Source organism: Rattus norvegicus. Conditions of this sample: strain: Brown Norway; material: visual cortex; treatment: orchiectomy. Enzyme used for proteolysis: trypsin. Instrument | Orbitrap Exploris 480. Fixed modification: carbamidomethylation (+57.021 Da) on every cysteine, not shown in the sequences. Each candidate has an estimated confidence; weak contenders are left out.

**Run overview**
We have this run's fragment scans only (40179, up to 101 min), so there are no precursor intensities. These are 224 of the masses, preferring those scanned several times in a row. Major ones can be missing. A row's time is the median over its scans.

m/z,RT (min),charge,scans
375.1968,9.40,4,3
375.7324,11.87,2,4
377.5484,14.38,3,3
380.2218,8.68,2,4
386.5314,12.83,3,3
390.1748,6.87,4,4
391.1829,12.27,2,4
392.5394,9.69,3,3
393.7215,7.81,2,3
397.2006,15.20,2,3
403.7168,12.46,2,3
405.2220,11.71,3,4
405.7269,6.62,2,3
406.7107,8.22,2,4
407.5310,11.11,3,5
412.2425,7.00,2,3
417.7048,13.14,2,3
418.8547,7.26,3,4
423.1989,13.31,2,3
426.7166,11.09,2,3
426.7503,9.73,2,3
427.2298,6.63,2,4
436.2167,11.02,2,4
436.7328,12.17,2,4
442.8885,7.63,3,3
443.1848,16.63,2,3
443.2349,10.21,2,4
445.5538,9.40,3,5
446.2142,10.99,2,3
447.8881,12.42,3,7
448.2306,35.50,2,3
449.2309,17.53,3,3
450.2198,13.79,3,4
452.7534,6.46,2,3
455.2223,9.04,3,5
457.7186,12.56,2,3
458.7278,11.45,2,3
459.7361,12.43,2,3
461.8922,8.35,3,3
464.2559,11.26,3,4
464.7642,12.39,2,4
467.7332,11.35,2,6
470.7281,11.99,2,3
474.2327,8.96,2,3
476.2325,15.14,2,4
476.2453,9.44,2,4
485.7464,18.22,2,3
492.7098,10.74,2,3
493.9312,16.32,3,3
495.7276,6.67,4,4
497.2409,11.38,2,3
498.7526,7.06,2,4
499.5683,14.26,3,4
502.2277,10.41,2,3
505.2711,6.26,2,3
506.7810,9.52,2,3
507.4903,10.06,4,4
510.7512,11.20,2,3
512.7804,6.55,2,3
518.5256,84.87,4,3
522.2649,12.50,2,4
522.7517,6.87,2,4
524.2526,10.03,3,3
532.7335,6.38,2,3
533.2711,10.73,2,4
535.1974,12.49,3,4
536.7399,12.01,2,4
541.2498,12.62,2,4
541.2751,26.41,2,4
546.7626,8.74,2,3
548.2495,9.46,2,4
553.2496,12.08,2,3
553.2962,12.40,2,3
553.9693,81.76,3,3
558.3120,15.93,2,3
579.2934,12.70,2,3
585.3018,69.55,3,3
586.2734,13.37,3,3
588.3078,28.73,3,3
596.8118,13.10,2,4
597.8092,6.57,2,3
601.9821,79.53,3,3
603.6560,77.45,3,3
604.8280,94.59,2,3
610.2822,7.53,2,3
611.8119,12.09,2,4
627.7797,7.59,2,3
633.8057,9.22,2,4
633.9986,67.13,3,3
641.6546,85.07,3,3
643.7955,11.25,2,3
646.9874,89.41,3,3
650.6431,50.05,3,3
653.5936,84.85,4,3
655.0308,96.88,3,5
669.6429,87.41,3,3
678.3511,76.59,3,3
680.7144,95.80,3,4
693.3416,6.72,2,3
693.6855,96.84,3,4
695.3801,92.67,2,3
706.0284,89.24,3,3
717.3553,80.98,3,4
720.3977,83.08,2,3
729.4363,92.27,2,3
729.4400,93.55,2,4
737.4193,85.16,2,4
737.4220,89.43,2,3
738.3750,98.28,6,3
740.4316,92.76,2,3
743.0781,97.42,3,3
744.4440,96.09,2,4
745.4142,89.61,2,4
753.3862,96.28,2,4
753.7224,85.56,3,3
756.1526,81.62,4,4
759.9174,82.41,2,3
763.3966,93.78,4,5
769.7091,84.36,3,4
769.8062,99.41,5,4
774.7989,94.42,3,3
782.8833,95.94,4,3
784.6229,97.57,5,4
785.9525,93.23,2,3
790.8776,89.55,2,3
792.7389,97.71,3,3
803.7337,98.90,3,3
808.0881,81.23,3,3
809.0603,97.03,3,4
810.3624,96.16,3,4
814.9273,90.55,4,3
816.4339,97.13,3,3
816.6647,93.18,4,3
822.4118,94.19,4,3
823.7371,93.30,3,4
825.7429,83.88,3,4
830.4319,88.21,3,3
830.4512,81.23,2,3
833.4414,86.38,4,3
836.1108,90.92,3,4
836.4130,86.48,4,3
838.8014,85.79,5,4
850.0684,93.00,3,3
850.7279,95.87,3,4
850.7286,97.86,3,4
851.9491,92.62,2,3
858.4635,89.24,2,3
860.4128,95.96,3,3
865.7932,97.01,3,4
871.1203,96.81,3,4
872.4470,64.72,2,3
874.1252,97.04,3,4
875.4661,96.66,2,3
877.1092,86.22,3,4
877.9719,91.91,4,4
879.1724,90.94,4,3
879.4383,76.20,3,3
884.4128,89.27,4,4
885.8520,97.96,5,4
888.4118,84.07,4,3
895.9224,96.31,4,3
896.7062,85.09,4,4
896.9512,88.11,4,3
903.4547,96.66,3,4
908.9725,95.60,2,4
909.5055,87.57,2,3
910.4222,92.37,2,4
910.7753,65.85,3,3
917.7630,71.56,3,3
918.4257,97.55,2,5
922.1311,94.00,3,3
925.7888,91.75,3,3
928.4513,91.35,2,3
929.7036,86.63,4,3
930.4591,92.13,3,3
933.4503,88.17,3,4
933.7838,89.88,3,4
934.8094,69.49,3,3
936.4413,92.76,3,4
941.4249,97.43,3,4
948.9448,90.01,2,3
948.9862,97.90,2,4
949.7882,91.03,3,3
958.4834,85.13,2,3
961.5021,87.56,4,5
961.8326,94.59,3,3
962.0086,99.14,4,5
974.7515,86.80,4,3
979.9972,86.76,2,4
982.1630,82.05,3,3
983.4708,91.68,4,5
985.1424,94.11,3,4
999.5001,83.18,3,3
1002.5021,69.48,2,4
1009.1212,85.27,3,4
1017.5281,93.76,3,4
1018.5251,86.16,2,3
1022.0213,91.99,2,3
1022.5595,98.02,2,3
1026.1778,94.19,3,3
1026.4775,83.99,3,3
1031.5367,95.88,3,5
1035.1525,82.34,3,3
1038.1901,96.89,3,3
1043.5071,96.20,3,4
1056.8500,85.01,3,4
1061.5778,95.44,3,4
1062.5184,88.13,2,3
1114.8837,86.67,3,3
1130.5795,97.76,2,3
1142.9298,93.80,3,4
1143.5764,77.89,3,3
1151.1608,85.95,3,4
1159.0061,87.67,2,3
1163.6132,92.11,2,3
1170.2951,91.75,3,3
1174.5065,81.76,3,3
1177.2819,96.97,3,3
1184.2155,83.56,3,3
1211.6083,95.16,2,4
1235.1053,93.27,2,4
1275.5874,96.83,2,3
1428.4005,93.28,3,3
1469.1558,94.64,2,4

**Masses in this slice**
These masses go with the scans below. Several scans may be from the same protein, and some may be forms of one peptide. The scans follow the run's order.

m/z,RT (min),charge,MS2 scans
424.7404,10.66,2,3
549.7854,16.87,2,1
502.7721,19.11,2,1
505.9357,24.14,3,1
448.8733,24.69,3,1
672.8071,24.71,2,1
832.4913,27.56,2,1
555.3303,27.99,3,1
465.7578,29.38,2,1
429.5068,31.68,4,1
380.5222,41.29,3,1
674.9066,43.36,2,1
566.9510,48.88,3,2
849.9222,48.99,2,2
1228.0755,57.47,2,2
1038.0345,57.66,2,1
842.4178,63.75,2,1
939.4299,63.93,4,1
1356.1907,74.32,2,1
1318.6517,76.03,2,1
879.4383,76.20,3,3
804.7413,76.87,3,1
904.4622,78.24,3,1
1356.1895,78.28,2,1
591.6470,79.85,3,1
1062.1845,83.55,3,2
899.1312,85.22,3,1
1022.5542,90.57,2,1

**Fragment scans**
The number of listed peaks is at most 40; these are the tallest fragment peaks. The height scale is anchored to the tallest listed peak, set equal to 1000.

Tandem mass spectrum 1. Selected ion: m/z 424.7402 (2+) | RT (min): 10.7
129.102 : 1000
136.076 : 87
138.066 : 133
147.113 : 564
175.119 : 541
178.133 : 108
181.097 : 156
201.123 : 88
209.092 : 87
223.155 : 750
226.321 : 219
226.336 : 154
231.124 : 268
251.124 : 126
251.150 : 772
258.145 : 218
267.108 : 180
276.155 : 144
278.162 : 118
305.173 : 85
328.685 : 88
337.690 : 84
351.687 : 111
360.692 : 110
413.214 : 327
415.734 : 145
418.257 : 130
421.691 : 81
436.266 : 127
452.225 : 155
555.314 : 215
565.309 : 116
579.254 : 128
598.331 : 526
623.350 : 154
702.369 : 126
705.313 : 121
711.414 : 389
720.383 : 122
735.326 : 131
Proposed sequence: HLGKHEK [98%]
Labelled peaks: 129.102 y1-H2O | 147.113 y1 | 223.155 a2 | 251.150 b2 | 258.145 y2-H2O | 267.108 internal HE | 276.155 y2 | 278.162 b5-H2O 2+ | 351.687 b6 2+ | 413.214 y3 | 415.734 precursor-H2O 2+ | 418.257 b4-H2O | 436.266 b4 | 452.225 internal GKHE | 555.314 b5-H2O | 598.331 y5 | 702.369 b6 | 711.414 y6

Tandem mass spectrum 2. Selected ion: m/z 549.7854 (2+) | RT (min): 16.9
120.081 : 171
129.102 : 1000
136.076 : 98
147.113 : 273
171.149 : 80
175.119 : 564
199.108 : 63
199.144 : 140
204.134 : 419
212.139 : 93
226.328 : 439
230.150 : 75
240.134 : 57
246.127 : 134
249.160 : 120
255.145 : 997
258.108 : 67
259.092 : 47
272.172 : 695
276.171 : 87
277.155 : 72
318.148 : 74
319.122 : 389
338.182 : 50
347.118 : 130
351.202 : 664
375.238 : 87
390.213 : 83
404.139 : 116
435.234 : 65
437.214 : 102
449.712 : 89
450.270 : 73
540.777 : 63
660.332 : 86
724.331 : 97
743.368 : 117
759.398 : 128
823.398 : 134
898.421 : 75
Proposed sequence: FKVSTQNM[Oxidation]K [90%]
Labelled peaks: 120.081 Imm-F | 129.102 y1-H2O | 147.113 y1 | 230.150 y2-CH4SO | 276.171 b2 | 375.238 b3 | 540.777 precursor-H2O 2+ | 660.332 y6-CH4SO | 724.331 y6 | 759.398 y7-CH4SO | 823.398 y7

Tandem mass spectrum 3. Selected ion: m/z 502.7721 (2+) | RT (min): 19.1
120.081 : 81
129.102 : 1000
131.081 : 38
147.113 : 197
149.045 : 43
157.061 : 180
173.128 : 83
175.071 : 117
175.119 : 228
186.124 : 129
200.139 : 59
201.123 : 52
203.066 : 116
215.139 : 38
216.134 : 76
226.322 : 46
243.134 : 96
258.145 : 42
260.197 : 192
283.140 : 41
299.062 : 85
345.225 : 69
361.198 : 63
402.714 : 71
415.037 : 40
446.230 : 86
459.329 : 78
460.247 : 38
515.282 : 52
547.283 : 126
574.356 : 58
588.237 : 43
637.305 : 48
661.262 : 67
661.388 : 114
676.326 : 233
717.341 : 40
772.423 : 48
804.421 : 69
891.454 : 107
Proposed sequence: ISKESLGDR [99%]
Labelled peaks: 173.128 a2 | 175.119 y1 | 201.123 b2 | 258.145 internal SLG | 402.714 y7 2+ | 446.230 y8 2+ | 460.247 y4 | 547.283 y5 | 676.326 y6 | 804.421 y7 | 891.454 y8

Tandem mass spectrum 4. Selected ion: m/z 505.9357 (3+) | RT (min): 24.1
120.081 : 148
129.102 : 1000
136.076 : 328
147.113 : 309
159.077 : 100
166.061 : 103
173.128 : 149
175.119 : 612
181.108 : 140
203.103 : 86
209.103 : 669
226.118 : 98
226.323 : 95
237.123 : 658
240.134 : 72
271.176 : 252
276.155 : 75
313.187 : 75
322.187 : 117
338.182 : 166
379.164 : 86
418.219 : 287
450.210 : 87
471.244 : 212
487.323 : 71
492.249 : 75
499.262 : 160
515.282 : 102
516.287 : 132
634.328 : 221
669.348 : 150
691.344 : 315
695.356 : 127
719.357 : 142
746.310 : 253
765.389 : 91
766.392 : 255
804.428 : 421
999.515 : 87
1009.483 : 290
Proposed sequence: FRNPPGKDSLQEK [90%]
Labelled peaks: 120.081 Imm-F | 129.102 y1-H2O | 147.113 y1 | 276.155 y2 | 418.219 b3 | 669.348 b6 | 719.357 y6

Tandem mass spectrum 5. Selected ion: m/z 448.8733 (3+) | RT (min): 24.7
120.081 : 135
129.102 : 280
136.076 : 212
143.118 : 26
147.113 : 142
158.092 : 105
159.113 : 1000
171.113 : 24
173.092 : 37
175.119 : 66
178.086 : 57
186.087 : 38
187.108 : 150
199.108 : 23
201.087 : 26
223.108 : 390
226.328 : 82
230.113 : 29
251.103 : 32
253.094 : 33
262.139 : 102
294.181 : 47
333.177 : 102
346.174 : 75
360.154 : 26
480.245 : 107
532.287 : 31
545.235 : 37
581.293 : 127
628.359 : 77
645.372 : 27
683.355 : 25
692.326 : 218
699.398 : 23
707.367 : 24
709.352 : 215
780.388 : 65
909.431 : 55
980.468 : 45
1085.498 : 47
Proposed sequence: SYNAEDNEKFK [99%]
Labelled peaks: 120.081 Imm-F | 129.102 y1-H2O | 136.076 Imm-Y | 147.113 y1 | 223.108 a2 | 251.103 b2 | 294.181 y2 | 780.388 y6 | 909.431 y7 | 980.468 y8

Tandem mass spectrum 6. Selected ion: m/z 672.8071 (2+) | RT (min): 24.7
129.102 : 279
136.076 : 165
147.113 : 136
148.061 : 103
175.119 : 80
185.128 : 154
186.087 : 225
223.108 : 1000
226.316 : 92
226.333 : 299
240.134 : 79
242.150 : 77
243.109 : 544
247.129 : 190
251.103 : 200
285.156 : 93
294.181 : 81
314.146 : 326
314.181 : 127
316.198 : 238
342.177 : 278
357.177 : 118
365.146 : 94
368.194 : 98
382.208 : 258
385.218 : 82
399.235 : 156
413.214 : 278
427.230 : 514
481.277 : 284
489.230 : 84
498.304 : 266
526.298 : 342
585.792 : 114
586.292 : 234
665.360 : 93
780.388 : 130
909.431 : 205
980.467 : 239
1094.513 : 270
Same neutral mass as scan 5, at another charge and at about the same time. The peaks in common include that scan's b2, y1, y2, y6, y7 and y8.
Proposed sequence: SYNAEDNEKFK [99%]
Labelled peaks: 129.102 y1-H2O | 136.076 Imm-Y | 147.113 y1 | 223.108 a2 | 251.103 b2 | 294.181 y2 | 365.146 b3 | 665.360 y5 | 780.388 y6 | 909.431 y7 | 980.467 y8 | 1094.513 y9

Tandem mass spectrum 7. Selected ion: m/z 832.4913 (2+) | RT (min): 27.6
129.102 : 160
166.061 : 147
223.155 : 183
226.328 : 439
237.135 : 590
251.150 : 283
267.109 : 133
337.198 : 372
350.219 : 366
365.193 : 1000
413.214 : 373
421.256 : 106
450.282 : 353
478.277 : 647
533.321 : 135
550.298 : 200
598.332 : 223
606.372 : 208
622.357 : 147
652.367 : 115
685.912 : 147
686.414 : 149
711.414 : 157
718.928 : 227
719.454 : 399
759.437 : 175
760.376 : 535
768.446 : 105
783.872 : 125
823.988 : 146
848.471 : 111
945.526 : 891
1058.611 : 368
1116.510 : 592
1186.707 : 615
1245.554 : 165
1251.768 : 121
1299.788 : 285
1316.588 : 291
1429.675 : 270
Against scan 1, this peptide measures about 815.50 Da heavier. The peaks in common include scan 1's y3, y5 and y6. Moved by the same mass, divided by the ion's charge: scan 1's b4 to 1251.768 (b12 here), b6 2+ to 759.437 (b14 2+ here).
Proposed sequence: AGVHIKLPHLGKHEK [99%]
Labelled peaks: 129.102 y1-H2O | 223.155 internal HI-CO | 251.150 internal HI | 267.109 internal HE | 337.198 a4 | 365.193 b4 | 413.214 y3 | 450.282 a5 | 478.277 b5 | 533.321 internal PHLGK | 598.332 y5 | 606.372 b6 | 685.912 b13-H2O 2+ | 686.414 b13-H2O 2+ isotope | 711.414 y6 | 718.928 y12 2+ | 719.454 b7 | 759.437 b14 2+ | 848.471 y7 | 945.526 y8 | 1058.611 y9 | 1186.707 y10 | 1251.768 b12 | 1299.788 y11
Likely interfering peptide: VHLAEPSGDPARECK/2 at m/z 833.41, with 237.135 b2 | 350.219 b3 | 421.256 b4 | 550.298 b5 | 760.376 y6 | 1116.510 y10 | 1245.554 y11 | 1316.588 y12 | 1429.675 y13

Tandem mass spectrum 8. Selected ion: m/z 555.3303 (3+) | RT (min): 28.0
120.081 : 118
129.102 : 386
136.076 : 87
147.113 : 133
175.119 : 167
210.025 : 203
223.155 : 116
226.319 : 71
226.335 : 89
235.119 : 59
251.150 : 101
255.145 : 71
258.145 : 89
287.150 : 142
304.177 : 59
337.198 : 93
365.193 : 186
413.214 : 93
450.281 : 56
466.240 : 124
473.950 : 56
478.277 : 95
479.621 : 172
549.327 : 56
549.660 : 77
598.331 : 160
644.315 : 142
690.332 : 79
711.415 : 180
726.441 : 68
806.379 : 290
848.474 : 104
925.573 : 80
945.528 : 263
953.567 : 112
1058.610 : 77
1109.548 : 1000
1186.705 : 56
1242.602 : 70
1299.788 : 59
Same neutral mass as scan 7, at another charge and at about the same time. Recurring here: that scan's y3, y5, y6, y7, y8, y9, y10 and y11.
Proposed sequence: AGVHIKLPHLGKHEK [99%]
Labelled peaks: 129.102 y1-H2O | 147.113 y1 | 258.145 y2-H2O | 337.198 a4 | 365.193 b4 | 413.214 y3 | 450.281 a5 | 478.277 b5 | 479.621 y12 3+ | 549.327 precursor-H2O 3+ | 549.660 precursor-NH3 3+ | 598.331 y5 | 711.415 y6 | 848.474 y7 | 925.573 a9 | 945.528 y8 | 953.567 b9 | 1058.610 y9 | 1186.705 y10 | 1299.788 y11

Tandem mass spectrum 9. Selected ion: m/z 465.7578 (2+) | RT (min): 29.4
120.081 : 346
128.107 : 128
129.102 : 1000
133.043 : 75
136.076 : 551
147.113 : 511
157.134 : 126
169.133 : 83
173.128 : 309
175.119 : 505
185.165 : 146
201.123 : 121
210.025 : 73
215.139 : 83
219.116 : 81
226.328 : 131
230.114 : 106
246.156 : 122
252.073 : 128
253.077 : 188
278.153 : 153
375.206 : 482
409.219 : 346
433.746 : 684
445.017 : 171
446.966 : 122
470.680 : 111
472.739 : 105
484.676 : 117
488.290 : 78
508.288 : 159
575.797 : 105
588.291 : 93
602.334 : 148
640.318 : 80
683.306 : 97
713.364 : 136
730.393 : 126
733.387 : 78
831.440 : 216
Proposed sequence: VTQNLPMK [99%]
Labelled peaks: 129.102 y1-H2O | 147.113 y1 | 173.128 a2 | 201.123 b2 | 278.153 y2 | 375.206 y3 | 488.290 y4 | 602.334 y5 | 713.364 y6-NH3 | 730.393 y6 | 831.440 y7

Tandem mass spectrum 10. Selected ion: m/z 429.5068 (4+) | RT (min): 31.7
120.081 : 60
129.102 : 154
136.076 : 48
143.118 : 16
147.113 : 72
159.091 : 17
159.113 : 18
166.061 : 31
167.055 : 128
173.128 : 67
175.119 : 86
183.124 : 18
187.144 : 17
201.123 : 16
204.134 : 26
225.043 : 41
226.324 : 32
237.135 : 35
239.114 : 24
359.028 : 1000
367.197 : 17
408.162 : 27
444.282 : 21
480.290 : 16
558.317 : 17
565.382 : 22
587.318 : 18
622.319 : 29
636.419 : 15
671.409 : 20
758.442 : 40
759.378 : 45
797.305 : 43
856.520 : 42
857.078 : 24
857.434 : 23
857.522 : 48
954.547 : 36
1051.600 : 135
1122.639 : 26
Proposed sequence: THKIIAPANLERPVR [90%]
Labelled peaks: 175.119 y1 | 239.114 b2 | 480.290 b4 | 954.547 y8 | 1051.600 y9 | 1122.639 y10

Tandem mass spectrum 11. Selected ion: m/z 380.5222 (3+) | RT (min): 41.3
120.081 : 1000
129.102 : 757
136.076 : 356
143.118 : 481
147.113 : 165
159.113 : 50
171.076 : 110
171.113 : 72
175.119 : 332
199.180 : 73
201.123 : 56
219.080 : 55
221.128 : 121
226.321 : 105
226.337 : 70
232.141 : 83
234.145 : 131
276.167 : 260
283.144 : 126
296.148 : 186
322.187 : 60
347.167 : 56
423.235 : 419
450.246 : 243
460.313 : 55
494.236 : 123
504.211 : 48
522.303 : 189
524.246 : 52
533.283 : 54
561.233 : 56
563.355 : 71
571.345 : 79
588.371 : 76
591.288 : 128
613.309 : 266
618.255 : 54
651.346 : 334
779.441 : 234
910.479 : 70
Proposed sequence: GGN[Deamidated]MKEVFTR [90%]
Labelled peaks: 120.081 Imm-F | 175.119 y1 | 276.167 y2 | 423.235 y3 | 504.211 internal N[Deamidated]MKE | 522.303 y4 | 618.255 b6 | 651.346 y5 | 779.441 y6 | 910.479 y7

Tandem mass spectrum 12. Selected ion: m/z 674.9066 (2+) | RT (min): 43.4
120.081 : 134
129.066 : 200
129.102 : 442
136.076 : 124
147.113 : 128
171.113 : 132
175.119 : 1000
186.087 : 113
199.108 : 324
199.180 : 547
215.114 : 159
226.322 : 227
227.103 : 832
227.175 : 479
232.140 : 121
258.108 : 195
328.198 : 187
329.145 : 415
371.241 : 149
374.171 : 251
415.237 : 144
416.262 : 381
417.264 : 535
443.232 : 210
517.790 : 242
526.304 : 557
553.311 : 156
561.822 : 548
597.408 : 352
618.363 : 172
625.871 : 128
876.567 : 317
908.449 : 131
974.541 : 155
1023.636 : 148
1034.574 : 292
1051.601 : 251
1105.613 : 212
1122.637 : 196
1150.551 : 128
Against scan 10, the neutral mass is about 366.20 Da lighter. Shared peaks include that scan's y1, y9 and y10.
Proposed sequence: IIAPANLERPVR [90%]
Labelled peaks: 175.119 y1 | 186.087 internal AN | 199.180 a2 | 227.175 b2 | 371.241 y3 | 517.790 y9-NH3 2+ | 526.304 y9 2+ | 553.311 y10-NH3 2+ | 561.822 y10 2+ | 618.363 y11 2+ | 1034.574 y9-NH3 | 1051.601 y9 | 1105.613 y10-NH3 | 1122.637 y10

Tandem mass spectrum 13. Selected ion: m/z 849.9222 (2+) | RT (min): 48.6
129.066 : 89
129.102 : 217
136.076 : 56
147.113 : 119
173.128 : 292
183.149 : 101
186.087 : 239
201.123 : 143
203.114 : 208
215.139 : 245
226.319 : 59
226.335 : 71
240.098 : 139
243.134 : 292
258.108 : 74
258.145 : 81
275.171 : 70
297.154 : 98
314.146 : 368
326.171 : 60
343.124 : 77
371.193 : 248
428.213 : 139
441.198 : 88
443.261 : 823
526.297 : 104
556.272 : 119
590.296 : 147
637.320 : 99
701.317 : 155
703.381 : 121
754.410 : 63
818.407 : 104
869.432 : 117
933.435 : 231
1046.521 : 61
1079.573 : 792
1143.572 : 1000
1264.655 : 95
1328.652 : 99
Proposed sequence: LEQGQPIDDLM[Oxidation]PAQK [99%]
Labelled peaks: 129.102 y1-H2O | 147.113 y1 | 186.087 internal QG | 215.139 a2 | 240.098 internal EQ-H2O | 243.134 b2 | 258.108 internal EQ | 258.145 y2-NH3 | 275.171 y2 | 297.154 internal PAQ | 314.146 internal QGQ | 326.171 internal PID | 371.193 b3 | 428.213 b4 | 441.198 internal PIDD | 443.261 y4 | 526.297 y5-CH4SO | 556.272 b5 | 590.296 y5 | 701.317 internal PIDDLM[Oxidation] | 703.381 y6 | 754.410 y7-CH4SO | 818.407 y7 | 869.432 y8-CH4SO | 933.435 y8 | 1046.521 y9 | 1079.573 y10-CH4SO | 1143.572 y10 | 1264.655 y12-CH4SO | 1328.652 y12

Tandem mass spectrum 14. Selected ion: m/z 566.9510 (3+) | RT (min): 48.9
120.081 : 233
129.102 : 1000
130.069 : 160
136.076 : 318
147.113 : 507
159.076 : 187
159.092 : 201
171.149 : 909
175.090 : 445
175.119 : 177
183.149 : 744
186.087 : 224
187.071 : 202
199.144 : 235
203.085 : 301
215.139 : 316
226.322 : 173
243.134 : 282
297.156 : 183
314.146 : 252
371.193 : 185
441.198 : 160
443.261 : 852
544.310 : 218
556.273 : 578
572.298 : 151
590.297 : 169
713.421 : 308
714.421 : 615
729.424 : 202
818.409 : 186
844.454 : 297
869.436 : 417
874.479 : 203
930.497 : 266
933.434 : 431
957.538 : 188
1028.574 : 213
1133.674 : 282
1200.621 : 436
Same neutral mass as scan 13, at another charge and at about the same time. The peaks in common include that scan's b2, b3, b5, y1, y4, y5, y7 and y8.
Proposed sequence: LEQGQPIDDLM[Oxidation]PAQK [99%]
Labelled peaks: 129.102 y1-H2O | 147.113 y1 | 215.139 a2 | 243.134 b2 | 297.156 internal PAQ | 314.146 internal QGQ | 371.193 b3 | 441.198 internal PIDD | 443.261 y4 | 556.273 b5 | 590.297 y5 | 818.409 y7 | 869.436 y8-CH4SO | 933.434 y8
Likely interfering peptide: VVDALGNAIDGKGPVGSK/3 at m/z 566.31, with 199.144 b2 | 544.310 y6 | 729.424 y8 | 844.454 y9 | 957.538 y10 | 1028.574 y11

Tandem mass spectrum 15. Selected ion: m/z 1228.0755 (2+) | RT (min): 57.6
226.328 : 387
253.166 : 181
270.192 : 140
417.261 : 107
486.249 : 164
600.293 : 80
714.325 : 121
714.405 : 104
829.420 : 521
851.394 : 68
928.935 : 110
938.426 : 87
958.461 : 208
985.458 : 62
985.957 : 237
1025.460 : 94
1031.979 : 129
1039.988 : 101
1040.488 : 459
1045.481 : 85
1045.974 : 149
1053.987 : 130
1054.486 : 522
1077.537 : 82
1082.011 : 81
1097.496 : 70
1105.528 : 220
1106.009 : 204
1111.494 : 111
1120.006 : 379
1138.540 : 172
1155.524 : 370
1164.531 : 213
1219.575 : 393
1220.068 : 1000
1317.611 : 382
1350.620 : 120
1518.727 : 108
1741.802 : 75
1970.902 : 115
Proposed sequence: LRFPAEDEFPDLSSHNNHMAK [99%]
Labelled peaks: 253.166 b2-NH3 | 270.192 b2 | 417.261 b3 | 486.249 y4 | 600.293 y5 | 829.420 b7 | 851.394 y7 | 938.426 y8 | 958.461 b8 | 985.458 b17 2+ | 1025.460 y9 | 1053.987 b18 2+ | 1077.537 a9 | 1105.528 b9 | 1138.540 y10 | 1317.611 b11 | 1350.620 y12 | 1741.802 b15

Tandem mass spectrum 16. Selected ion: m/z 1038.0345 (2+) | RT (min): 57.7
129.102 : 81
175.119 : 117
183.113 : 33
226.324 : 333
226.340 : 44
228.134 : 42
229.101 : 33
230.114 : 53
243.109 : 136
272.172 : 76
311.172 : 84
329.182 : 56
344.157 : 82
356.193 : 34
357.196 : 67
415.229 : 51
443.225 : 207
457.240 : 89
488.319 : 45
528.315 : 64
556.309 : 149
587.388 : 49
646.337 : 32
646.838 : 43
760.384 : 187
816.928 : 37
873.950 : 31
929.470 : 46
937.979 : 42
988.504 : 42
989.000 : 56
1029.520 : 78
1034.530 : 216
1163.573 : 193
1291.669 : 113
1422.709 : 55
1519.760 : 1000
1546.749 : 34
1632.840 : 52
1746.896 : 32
Against scan 9, this peptide measures about 1144.55 Da heavier. Moved by the same mass: that scan's y1 to 1291.669 (y11 here), y2 to 1422.709 (y12 here), y3 to 1519.760 (y13 here), y4 to 1632.840 (y14 here), y5 to 1746.896 (y15 here).
Proposed sequence: VTQNLPMKEGCTEVSLLR [99%]
Labelled peaks: 175.119 y1 | 183.113 b2-H2O | 228.134 internal NL | 229.101 internal PM | 230.114 internal TQ | 243.109 internal QN | 311.172 b3-H2O | 329.182 b3 | 344.157 internal TQN | 356.193 internal QNL | 357.196 internal PMK | 415.229 a4 | 443.225 b4 | 457.240 internal TQNL | 488.319 y4 | 528.315 a5 | 556.309 b5 | 587.388 y5 | 646.337 y11 2+ | 646.838 y11 2+ isotope | 760.384 y13 2+ | 816.928 y14 2+ | 873.950 y15 2+ | 929.470 y16-NH3 2+ | 937.979 y16 2+ | 988.504 y17 2+ | 989.000 y17 2+ isotope | 1029.520 precursor-NH3 2+ | 1034.530 y9 | 1163.573 y10 | 1291.669 y11 | 1422.709 y12 | 1519.760 y13 | 1632.840 y14 | 1746.896 y15

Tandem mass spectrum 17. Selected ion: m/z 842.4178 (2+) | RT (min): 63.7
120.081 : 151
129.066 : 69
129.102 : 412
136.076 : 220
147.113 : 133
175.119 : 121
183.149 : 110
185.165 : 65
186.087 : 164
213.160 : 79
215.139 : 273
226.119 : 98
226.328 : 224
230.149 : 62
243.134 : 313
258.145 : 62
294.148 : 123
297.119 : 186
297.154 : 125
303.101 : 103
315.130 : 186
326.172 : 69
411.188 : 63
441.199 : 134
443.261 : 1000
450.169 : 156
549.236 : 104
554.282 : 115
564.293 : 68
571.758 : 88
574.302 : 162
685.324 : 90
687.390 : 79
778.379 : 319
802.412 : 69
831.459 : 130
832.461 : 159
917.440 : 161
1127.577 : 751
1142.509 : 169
Compared with scan 13, this peptide measures about 15.01 Da lighter. The peaks in common include that scan's b2, y1 and y4.
Proposed sequence: LEQ[Deamidated]GQPIDDLMPAQK [50%]; LEQGQ[Deamidated]PIDDLMPAQK [40%]; LEQGQPIDDLMPAQK as its M+1 isotope [5%]
Labelled peaks, taking the likeliest candidate: 129.102 y1-H2O | 147.113 y1 | 186.087 internal GQ | 215.139 a2 | 226.119 internal QP | 243.134 b2 | 258.145 y2-NH3 | 297.154 internal PAQ | 315.130 internal Q[Deamidated]GQ | 326.172 internal PID | 411.188 b4-H2O | 441.199 internal PIDD | 443.261 y4 | 554.282 internal PIDDL | 564.293 y10 2+ | 574.302 y5 | 685.324 internal PIDDLM | 687.390 y6 | 802.412 y7 | 917.440 y8 | 1127.577 y10

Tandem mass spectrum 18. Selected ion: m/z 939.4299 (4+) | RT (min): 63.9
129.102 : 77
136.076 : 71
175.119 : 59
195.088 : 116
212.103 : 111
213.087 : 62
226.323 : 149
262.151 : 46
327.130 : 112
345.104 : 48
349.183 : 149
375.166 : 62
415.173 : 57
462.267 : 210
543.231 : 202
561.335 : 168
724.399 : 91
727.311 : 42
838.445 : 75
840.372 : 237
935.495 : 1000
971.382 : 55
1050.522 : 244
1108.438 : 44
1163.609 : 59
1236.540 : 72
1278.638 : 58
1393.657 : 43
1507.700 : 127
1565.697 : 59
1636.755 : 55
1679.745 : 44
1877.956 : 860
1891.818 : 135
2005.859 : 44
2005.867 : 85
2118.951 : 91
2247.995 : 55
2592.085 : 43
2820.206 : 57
Proposed sequence: HGGYQPSDEHKTDLNPDNLQGGDDLDPNYVLSSR as its M+1 isotope [70%]; HGGYQPSDEHKTDLNPDNLQ[Deamidated]GGDDLDPNYVLSSR [20%]
Either deamidation, or the instrument picked a heavier isotope.
Labelled peaks, taking the likeliest candidate: 136.076 Imm-Y | 175.119 y1 | 195.088 b2 | 212.103 internal NP | 213.087 internal PD | 262.151 y2 | 327.130 internal NPD | 345.104 internal GGDD | 349.183 y3 | 375.166 internal PNY | 415.173 b4 | 462.267 y4 | 543.231 b5 | 561.335 y5 | 724.399 y6 | 727.311 b7 | 838.445 y7 | 840.372 b15 2+ | 935.495 y8 | 971.382 b9 | 1050.522 y9 | 1108.438 b10 | 1163.609 y10 | 1236.540 b11 | 1278.638 y11 | 1393.657 y12 | 1507.700 y14 | 1565.697 b14 | 1679.745 b15 | 1891.818 b17 | 2005.867 b18 | 2118.951 b19

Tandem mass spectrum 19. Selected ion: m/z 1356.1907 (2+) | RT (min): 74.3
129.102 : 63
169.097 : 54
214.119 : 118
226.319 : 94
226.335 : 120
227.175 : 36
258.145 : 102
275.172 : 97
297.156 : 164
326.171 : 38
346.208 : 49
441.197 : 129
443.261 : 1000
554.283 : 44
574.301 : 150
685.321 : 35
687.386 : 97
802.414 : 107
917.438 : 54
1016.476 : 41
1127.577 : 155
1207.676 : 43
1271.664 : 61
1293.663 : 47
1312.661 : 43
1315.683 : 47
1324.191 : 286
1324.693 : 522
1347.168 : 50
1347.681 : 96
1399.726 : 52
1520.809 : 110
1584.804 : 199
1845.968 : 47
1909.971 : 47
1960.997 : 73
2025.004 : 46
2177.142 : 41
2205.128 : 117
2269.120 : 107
Proposed sequence: LLIEM[Oxidation]EQRLEQGQPIDDLMPAQK [99%]
Labelled peaks: 129.102 y1-H2O | 169.097 internal PA | 227.175 b2 | 258.145 y2-NH3 | 275.172 y2 | 297.156 internal PAQ | 326.171 internal PID | 346.208 y3 | 441.197 internal PIDD | 443.261 y4 | 554.283 internal PIDDL | 574.301 y5 | 685.321 internal PIDDLM | 687.386 y6 | 802.414 y7 | 917.438 y8 | 1127.577 y10 | 1207.676 b10-CH4SO | 1271.664 b10 | 1312.661 y12 | 1324.191 precursor-CH4SO 2+ | 1324.693 precursor-CH4SO 2+ isotope | 1347.681 precursor-NH3 2+ | 1399.726 b11 | 1520.809 b13-CH4SO | 1584.804 b13 | 1845.968 b16-CH4SO | 1909.971 b16 | 1960.997 b17-CH4SO | 2025.004 b17 | 2205.128 b19-CH4SO | 2269.120 b19

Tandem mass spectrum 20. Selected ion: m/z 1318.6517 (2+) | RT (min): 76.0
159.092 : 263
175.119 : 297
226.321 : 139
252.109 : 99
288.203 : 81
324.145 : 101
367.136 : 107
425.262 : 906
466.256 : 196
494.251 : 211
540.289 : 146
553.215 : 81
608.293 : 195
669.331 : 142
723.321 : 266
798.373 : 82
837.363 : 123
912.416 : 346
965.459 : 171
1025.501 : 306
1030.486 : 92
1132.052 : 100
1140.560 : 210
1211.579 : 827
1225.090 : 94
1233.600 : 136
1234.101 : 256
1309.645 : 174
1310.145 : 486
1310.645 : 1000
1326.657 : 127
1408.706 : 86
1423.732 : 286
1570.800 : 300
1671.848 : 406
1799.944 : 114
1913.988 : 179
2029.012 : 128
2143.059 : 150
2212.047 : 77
Proposed sequence: GIWHNDNKTFLVWINEEDHLR [99%]
Labelled peaks: 159.092 Imm-W | 175.119 y1 | 252.109 internal HN | 288.203 y2 | 324.145 internal WH | 367.136 internal HND | 425.262 y3 | 466.256 a4 | 494.251 b4 | 540.289 y4 | 553.215 internal WHND | 608.293 b5 | 669.331 y5 | 723.321 b6 | 798.373 y6 | 837.363 b7 | 912.416 y7 | 965.459 b8 | 1025.501 y8 | 1132.052 y18-NH3 2+ | 1140.560 y18 2+ | 1211.579 y9 | 1225.090 y19-NH3 2+ | 1233.600 y19 2+ | 1234.101 y19 2+ isotope | 1309.645 precursor-H2O 2+ | 1310.145 precursor-NH3 2+ | 1310.645 y10 | 1326.657 b11 | 1408.706 b12-NH3 | 1423.732 y11 | 1570.800 y12 | 1671.848 y13 | 1799.944 y14 | 1913.988 y15 | 2029.012 y16 | 2143.059 y17 | 2212.047 b18

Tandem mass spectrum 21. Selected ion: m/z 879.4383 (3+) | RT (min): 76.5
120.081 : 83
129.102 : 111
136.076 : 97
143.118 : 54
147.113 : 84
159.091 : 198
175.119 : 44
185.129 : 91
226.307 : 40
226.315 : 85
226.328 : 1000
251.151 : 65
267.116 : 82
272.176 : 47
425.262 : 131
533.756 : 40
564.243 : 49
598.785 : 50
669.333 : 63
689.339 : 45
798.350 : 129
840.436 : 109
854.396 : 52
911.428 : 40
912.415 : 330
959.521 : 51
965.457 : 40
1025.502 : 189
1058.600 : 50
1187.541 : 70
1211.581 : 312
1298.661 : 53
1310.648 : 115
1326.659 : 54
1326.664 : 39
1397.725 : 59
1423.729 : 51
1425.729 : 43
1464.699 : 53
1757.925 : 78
The same neutral mass as scan 20, at another charge and at about the same time. Shared peaks include scan 20's y1, y3, y5, y7, y8, y9, y10 and y11.
Proposed sequence: GIWHNDNKTFLVWINEEDHLR [99%]
Labelled peaks: 120.081 Imm-F | 143.118 a2 | 159.091 Imm-W | 175.119 y1 | 251.151 internal HL | 425.262 y3 | 533.756 b9 2+ | 669.333 y5 | 912.415 y7 | 965.457 b8 | 1025.502 y8 | 1211.581 y9 | 1298.661 a11 | 1310.648 y10 | 1326.659 b11 | 1397.725 a12 | 1423.729 y11 | 1425.729 b12

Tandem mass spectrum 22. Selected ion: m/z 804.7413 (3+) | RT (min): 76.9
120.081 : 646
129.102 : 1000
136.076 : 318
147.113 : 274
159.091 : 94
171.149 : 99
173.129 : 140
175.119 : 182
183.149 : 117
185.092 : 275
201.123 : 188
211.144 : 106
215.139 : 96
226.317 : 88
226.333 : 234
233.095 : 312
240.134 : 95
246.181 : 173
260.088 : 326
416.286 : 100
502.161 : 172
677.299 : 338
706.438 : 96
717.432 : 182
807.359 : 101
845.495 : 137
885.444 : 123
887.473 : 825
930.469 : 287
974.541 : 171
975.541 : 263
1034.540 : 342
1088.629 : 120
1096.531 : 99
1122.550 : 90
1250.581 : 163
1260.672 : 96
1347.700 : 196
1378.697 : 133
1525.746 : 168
Proposed sequence: DRYGGQPLFSEKFPTLWSGAR [90%]
Labelled peaks: 120.081 Imm-F | 136.076 Imm-Y | 159.091 Imm-W | 175.119 y1 | 677.299 b6 | 887.473 y8 | 1034.540 y9 | 1250.581 b11 | 1525.746 b13
Likely interfering peptide: EMSGDLEQGMLAVVK/2 at m/z 803.89, with 147.113 y1 | 246.181 y2 | 416.286 y4 | 717.432 y7 | 845.495 y8 | 974.541 y9

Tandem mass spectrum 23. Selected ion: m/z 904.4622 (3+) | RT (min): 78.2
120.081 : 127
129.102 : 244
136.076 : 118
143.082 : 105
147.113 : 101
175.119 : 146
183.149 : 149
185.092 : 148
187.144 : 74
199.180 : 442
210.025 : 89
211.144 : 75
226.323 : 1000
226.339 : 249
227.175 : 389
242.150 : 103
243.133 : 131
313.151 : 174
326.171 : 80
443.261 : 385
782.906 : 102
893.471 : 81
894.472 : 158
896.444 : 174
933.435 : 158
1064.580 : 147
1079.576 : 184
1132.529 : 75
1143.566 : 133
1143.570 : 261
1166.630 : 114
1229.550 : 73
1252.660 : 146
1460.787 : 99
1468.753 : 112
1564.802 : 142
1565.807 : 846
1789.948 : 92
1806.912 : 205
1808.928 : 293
Relative to scan 14, the neutral mass is about 1012.53 Da heavier. The peaks in common include scan 14's y1, y4 and y8.
Proposed sequence: LLIEMEQRLEQGQPIDDLM[Oxidation]PAQK [60%]
Labelled peaks: 129.102 y1-H2O | 147.113 y1 | 199.180 a2 | 227.175 b2 | 326.171 internal PID | 443.261 y4 | 933.435 y8 | 1079.576 y10-CH4SO | 1143.570 y10

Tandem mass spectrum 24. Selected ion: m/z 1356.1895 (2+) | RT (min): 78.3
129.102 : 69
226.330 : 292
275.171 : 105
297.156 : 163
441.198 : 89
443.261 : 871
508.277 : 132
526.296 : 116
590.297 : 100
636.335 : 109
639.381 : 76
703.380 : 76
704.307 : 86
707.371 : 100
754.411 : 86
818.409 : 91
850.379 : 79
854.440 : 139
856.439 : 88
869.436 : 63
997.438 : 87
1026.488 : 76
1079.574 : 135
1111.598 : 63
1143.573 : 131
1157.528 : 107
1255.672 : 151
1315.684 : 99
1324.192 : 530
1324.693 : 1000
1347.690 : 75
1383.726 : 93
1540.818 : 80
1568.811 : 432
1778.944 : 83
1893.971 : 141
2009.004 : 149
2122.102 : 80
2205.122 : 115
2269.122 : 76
The same precursor as scan 19, but 4 min later. A modification may sit on another residue here, which would move the fragments between the two sites. The peaks in common include that scan's b19, y2 and y4.
Proposed sequence: LLIEMEQRLEQGQPIDDLM[Oxidation]PAQK [90%]
Labelled peaks: 129.102 y1-H2O | 275.171 y2 | 297.156 internal PAQ | 441.198 internal PIDD | 443.261 y4 | 526.296 y5-CH4SO | 590.297 y5 | 639.381 y6-CH4SO | 703.380 y6 | 754.411 y7-CH4SO | 818.409 y7 | 869.436 y8-CH4SO | 1079.574 y10-CH4SO | 1143.573 y10 | 1255.672 b10 | 1324.192 precursor-CH4SO 2+ | 1324.693 precursor-CH4SO 2+ isotope | 1347.690 precursor-NH3 2+ | 1383.726 b11 | 1540.818 a13 | 1568.811 b13 | 1778.944 b15 | 1893.971 b16 | 2009.004 b17 | 2122.102 b18 | 2205.122 b19-CH4SO | 2269.122 b19

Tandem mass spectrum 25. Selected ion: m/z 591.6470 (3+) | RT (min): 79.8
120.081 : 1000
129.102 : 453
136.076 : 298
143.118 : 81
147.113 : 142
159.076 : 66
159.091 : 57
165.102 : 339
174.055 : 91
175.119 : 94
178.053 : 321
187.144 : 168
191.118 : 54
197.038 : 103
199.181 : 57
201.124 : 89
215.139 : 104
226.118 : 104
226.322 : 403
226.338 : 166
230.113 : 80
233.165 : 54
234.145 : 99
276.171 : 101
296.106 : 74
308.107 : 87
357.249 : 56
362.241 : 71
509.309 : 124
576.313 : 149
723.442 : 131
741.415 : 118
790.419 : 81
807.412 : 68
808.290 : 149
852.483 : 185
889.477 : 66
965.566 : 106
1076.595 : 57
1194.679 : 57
Proposed sequence: FCTGLTQIETLFKSK [99%]
Labelled peaks: 120.081 Imm-F | 129.102 y1-H2O | 147.113 y1 | 234.145 y2 | 308.107 b2 | 362.241 y3 | 509.309 y4 | 723.442 y6 | 852.483 y7 | 965.566 y8 | 1076.595 y9-NH3 | 1194.679 y10

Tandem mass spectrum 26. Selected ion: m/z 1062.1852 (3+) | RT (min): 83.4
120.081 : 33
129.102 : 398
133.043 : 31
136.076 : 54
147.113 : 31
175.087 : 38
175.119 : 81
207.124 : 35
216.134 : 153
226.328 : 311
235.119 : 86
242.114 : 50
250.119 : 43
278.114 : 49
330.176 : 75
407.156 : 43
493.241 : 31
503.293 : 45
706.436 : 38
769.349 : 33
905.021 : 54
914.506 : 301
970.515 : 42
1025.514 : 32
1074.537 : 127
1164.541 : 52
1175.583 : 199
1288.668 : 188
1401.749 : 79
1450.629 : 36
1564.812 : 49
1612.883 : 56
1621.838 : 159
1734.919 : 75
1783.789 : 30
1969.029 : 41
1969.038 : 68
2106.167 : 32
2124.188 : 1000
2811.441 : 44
Proposed sequence: SKNYEFM[Oxidation]WNPHLGYILTCPSNLGTGLR [99%]
Labelled peaks: 120.081 Imm-F | 133.043 Imm-C(cam) | 136.076 Imm-Y | 175.119 y1 | 207.124 internal PH-CO | 216.134 b2 | 235.119 internal PH | 250.119 internal NY-CO | 278.114 internal NY | 330.176 b3 | 407.156 internal NYE | 493.241 b4 | 503.293 y5 | 769.349 b6 | 914.506 y9 | 1074.537 y10 | 1175.583 y11 | 1288.668 y12 | 1401.749 y13 | 1450.629 b11 | 1564.812 y14 | 1621.838 y15 | 1734.919 y16 | 1783.789 b14 | 1969.029 y18

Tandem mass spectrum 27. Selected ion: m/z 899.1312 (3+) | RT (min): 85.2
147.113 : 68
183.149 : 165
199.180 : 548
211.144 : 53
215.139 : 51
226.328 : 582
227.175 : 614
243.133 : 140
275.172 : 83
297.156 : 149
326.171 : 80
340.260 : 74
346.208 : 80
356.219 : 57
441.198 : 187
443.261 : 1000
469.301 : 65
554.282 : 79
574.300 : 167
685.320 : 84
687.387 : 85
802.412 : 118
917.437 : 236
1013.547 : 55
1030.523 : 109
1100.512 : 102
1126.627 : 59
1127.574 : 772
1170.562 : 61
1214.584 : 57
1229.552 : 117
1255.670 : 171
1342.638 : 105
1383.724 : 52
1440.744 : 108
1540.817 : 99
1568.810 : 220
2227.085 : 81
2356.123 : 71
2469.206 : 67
Compared with scan 24, the neutral mass is about 15.99 Da lighter. Recurring here: scan 24's b10, b11, b13, y2 and y4. Shifted by that mass: scan 24's y5 to 574.300, y6 to 687.387, y7 to 802.412, y10 to 1127.574.
Proposed sequence: LLIEMEQRLEQGQPIDDLMPAQK [99%]
Labelled peaks: 147.113 y1 | 183.149 internal PI-CO | 199.180 a2 | 211.144 internal PI | 215.139 internal IE-CO | 227.175 b2 | 243.133 internal IE | 275.172 y2 | 297.156 internal PAQ | 326.171 internal PID | 340.260 b3 | 346.208 y3 | 356.219 internal LIE | 441.198 internal PIDD | 443.261 y4 | 469.301 b4 | 554.282 internal PIDDL | 574.300 y5 | 685.320 internal PIDDLM | 687.387 y6 | 802.412 y7 | 917.437 y8 | 1013.547 b8 | 1030.523 y9 | 1126.627 b9 | 1127.574 y10 | 1255.670 b10 | 1383.724 b11 | 1440.744 b12 | 1540.817 a13 | 1568.810 b13 | 2227.085 y19 | 2356.123 y20 | 2469.206 y21

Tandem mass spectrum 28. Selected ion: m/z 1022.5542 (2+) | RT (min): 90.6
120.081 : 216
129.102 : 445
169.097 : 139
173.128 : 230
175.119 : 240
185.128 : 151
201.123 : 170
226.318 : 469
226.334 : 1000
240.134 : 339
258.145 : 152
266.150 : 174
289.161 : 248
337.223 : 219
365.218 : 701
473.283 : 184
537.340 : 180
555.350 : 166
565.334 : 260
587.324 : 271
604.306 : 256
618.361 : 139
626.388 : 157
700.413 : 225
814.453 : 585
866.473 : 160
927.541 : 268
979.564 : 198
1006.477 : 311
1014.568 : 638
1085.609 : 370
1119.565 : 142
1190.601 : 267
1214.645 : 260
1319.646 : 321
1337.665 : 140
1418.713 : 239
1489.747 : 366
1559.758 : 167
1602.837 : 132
Proposed sequence: AIEKLAVEALSSLDGDLSGR [99%]
Labelled peaks: 175.119 y1 | 185.128 b2 | 240.134 internal LSG-H2O | 258.145 internal LSG | 537.340 b5-H2O | 555.350 b5 | 604.306 y6 | 626.388 b6 | 1006.477 y10 | 1119.565 y11 | 1190.601 y12 | 1319.646 y13 | 1418.713 y14 | 1489.747 y15 | 1602.837 y16
Likely interfering peptide: TVPPAVPGVTFLSGGQSEEEASLNLNAINR/3 at m/z 1023.19, with 201.123 b2 | 289.161 y2 | 473.283 y4 | 565.334 b6 | 587.324 y5 | 700.413 y6 | 814.453 y7 | 927.541 y8 | 1014.568 y9 | 1085.609 y10 | 1214.645 y11 | 1559.758 y14

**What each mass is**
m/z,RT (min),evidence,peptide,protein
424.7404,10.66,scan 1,HLGKHEK,Ckb
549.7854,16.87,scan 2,FKVSTQNM[Oxidation]K,Abi2
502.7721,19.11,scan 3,ISKESLGDR,Hnrnpul2
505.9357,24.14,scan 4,FRNPPGKDSLQEK,Tmem30a
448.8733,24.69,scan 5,SYNAEDNEKFK,Czib
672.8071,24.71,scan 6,SYNAEDNEKFK,Czib
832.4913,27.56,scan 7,AGVHIKLPHLGKHEK,Ckb
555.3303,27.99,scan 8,AGVHIKLPHLGKHEK,Ckb
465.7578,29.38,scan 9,VTQNLPMK,Hnrnpul2
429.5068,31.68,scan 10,THKIIAPANLERPVR,Abi2
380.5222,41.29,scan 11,GGN[Deamidated]MKEVFTR,Ckb
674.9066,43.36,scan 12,IIAPANLERPVR,Abi2
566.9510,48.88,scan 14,LEQGQPIDDLM[Oxidation]PAQK,Ckb
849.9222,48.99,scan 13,LEQGQPIDDLM[Oxidation]PAQK,Ckb
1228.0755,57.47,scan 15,LRFPAEDEFPDLSSHNNHMAK,Ckb
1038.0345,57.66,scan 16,VTQNLPMKEGCTEVSLLR,Hnrnpul2
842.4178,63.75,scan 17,LEQ[Deamidated]GQPIDDLMPAQK (modification uncertain),Ckb
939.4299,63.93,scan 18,HGGYQPSDEHKTDLNPDNLQGGDDLDPNYVLSSR as its M+1 isotope (uncertain),Ckb
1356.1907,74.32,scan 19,LLIEM[Oxidation]EQRLEQGQPIDDLMPAQK,Ckb
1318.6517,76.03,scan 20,GIWHNDNKTFLVWINEEDHLR,Ckb
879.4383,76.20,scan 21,GIWHNDNKTFLVWINEEDHLR,Ckb
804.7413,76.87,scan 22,DRYGGQPLFSEKFPTLWSGAR,Hnrnpul2
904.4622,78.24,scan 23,LLIEMEQRLEQGQPIDDLM[Oxidation]PAQK (uncertain),"Ckb, if the peptide is right"
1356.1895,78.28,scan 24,LLIEMEQRLEQGQPIDDLM[Oxidation]PAQK,Ckb
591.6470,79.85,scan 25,FCTGLTQIETLFKSK,Ckb
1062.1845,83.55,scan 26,SKNYEFM[Oxidation]WNPHLGYILTCPSNLGTGLR,Ckb
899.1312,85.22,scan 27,LLIEMEQRLEQGQPIDDLMPAQK,Ckb
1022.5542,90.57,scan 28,AIEKLAVEALSSLDGDLSGR,Ckb

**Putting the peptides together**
- Scans 1, 7, 8, 11, 13, 14, 15, 17, 18, 19, 20, 21, 24, 25, 26, 27 and 28: 11 peptides of Creatine kinase B-type (Ckb, P07335). These scans cover residues 12-32, 97-130, 153-172, 216-236, 243-307 and 359-381 of its 381 residues. Scan 23 may belong here too.
- Scans 2, 10 and 12: 3 peptides of Abl-interactor 2 (Abi2, A0ABK0L5F0). These scans cover residues 121-135 and 159-167 of its 512 residues.
- Scans 3, 9, 16 and 22: 4 peptides of Heterogeneous nuclear ribonucleoprotein U-like 2 (Hnrnpul2, D4ABT8). These scans cover residues 251-271, 287-304 and 378-386 of its 736 residues.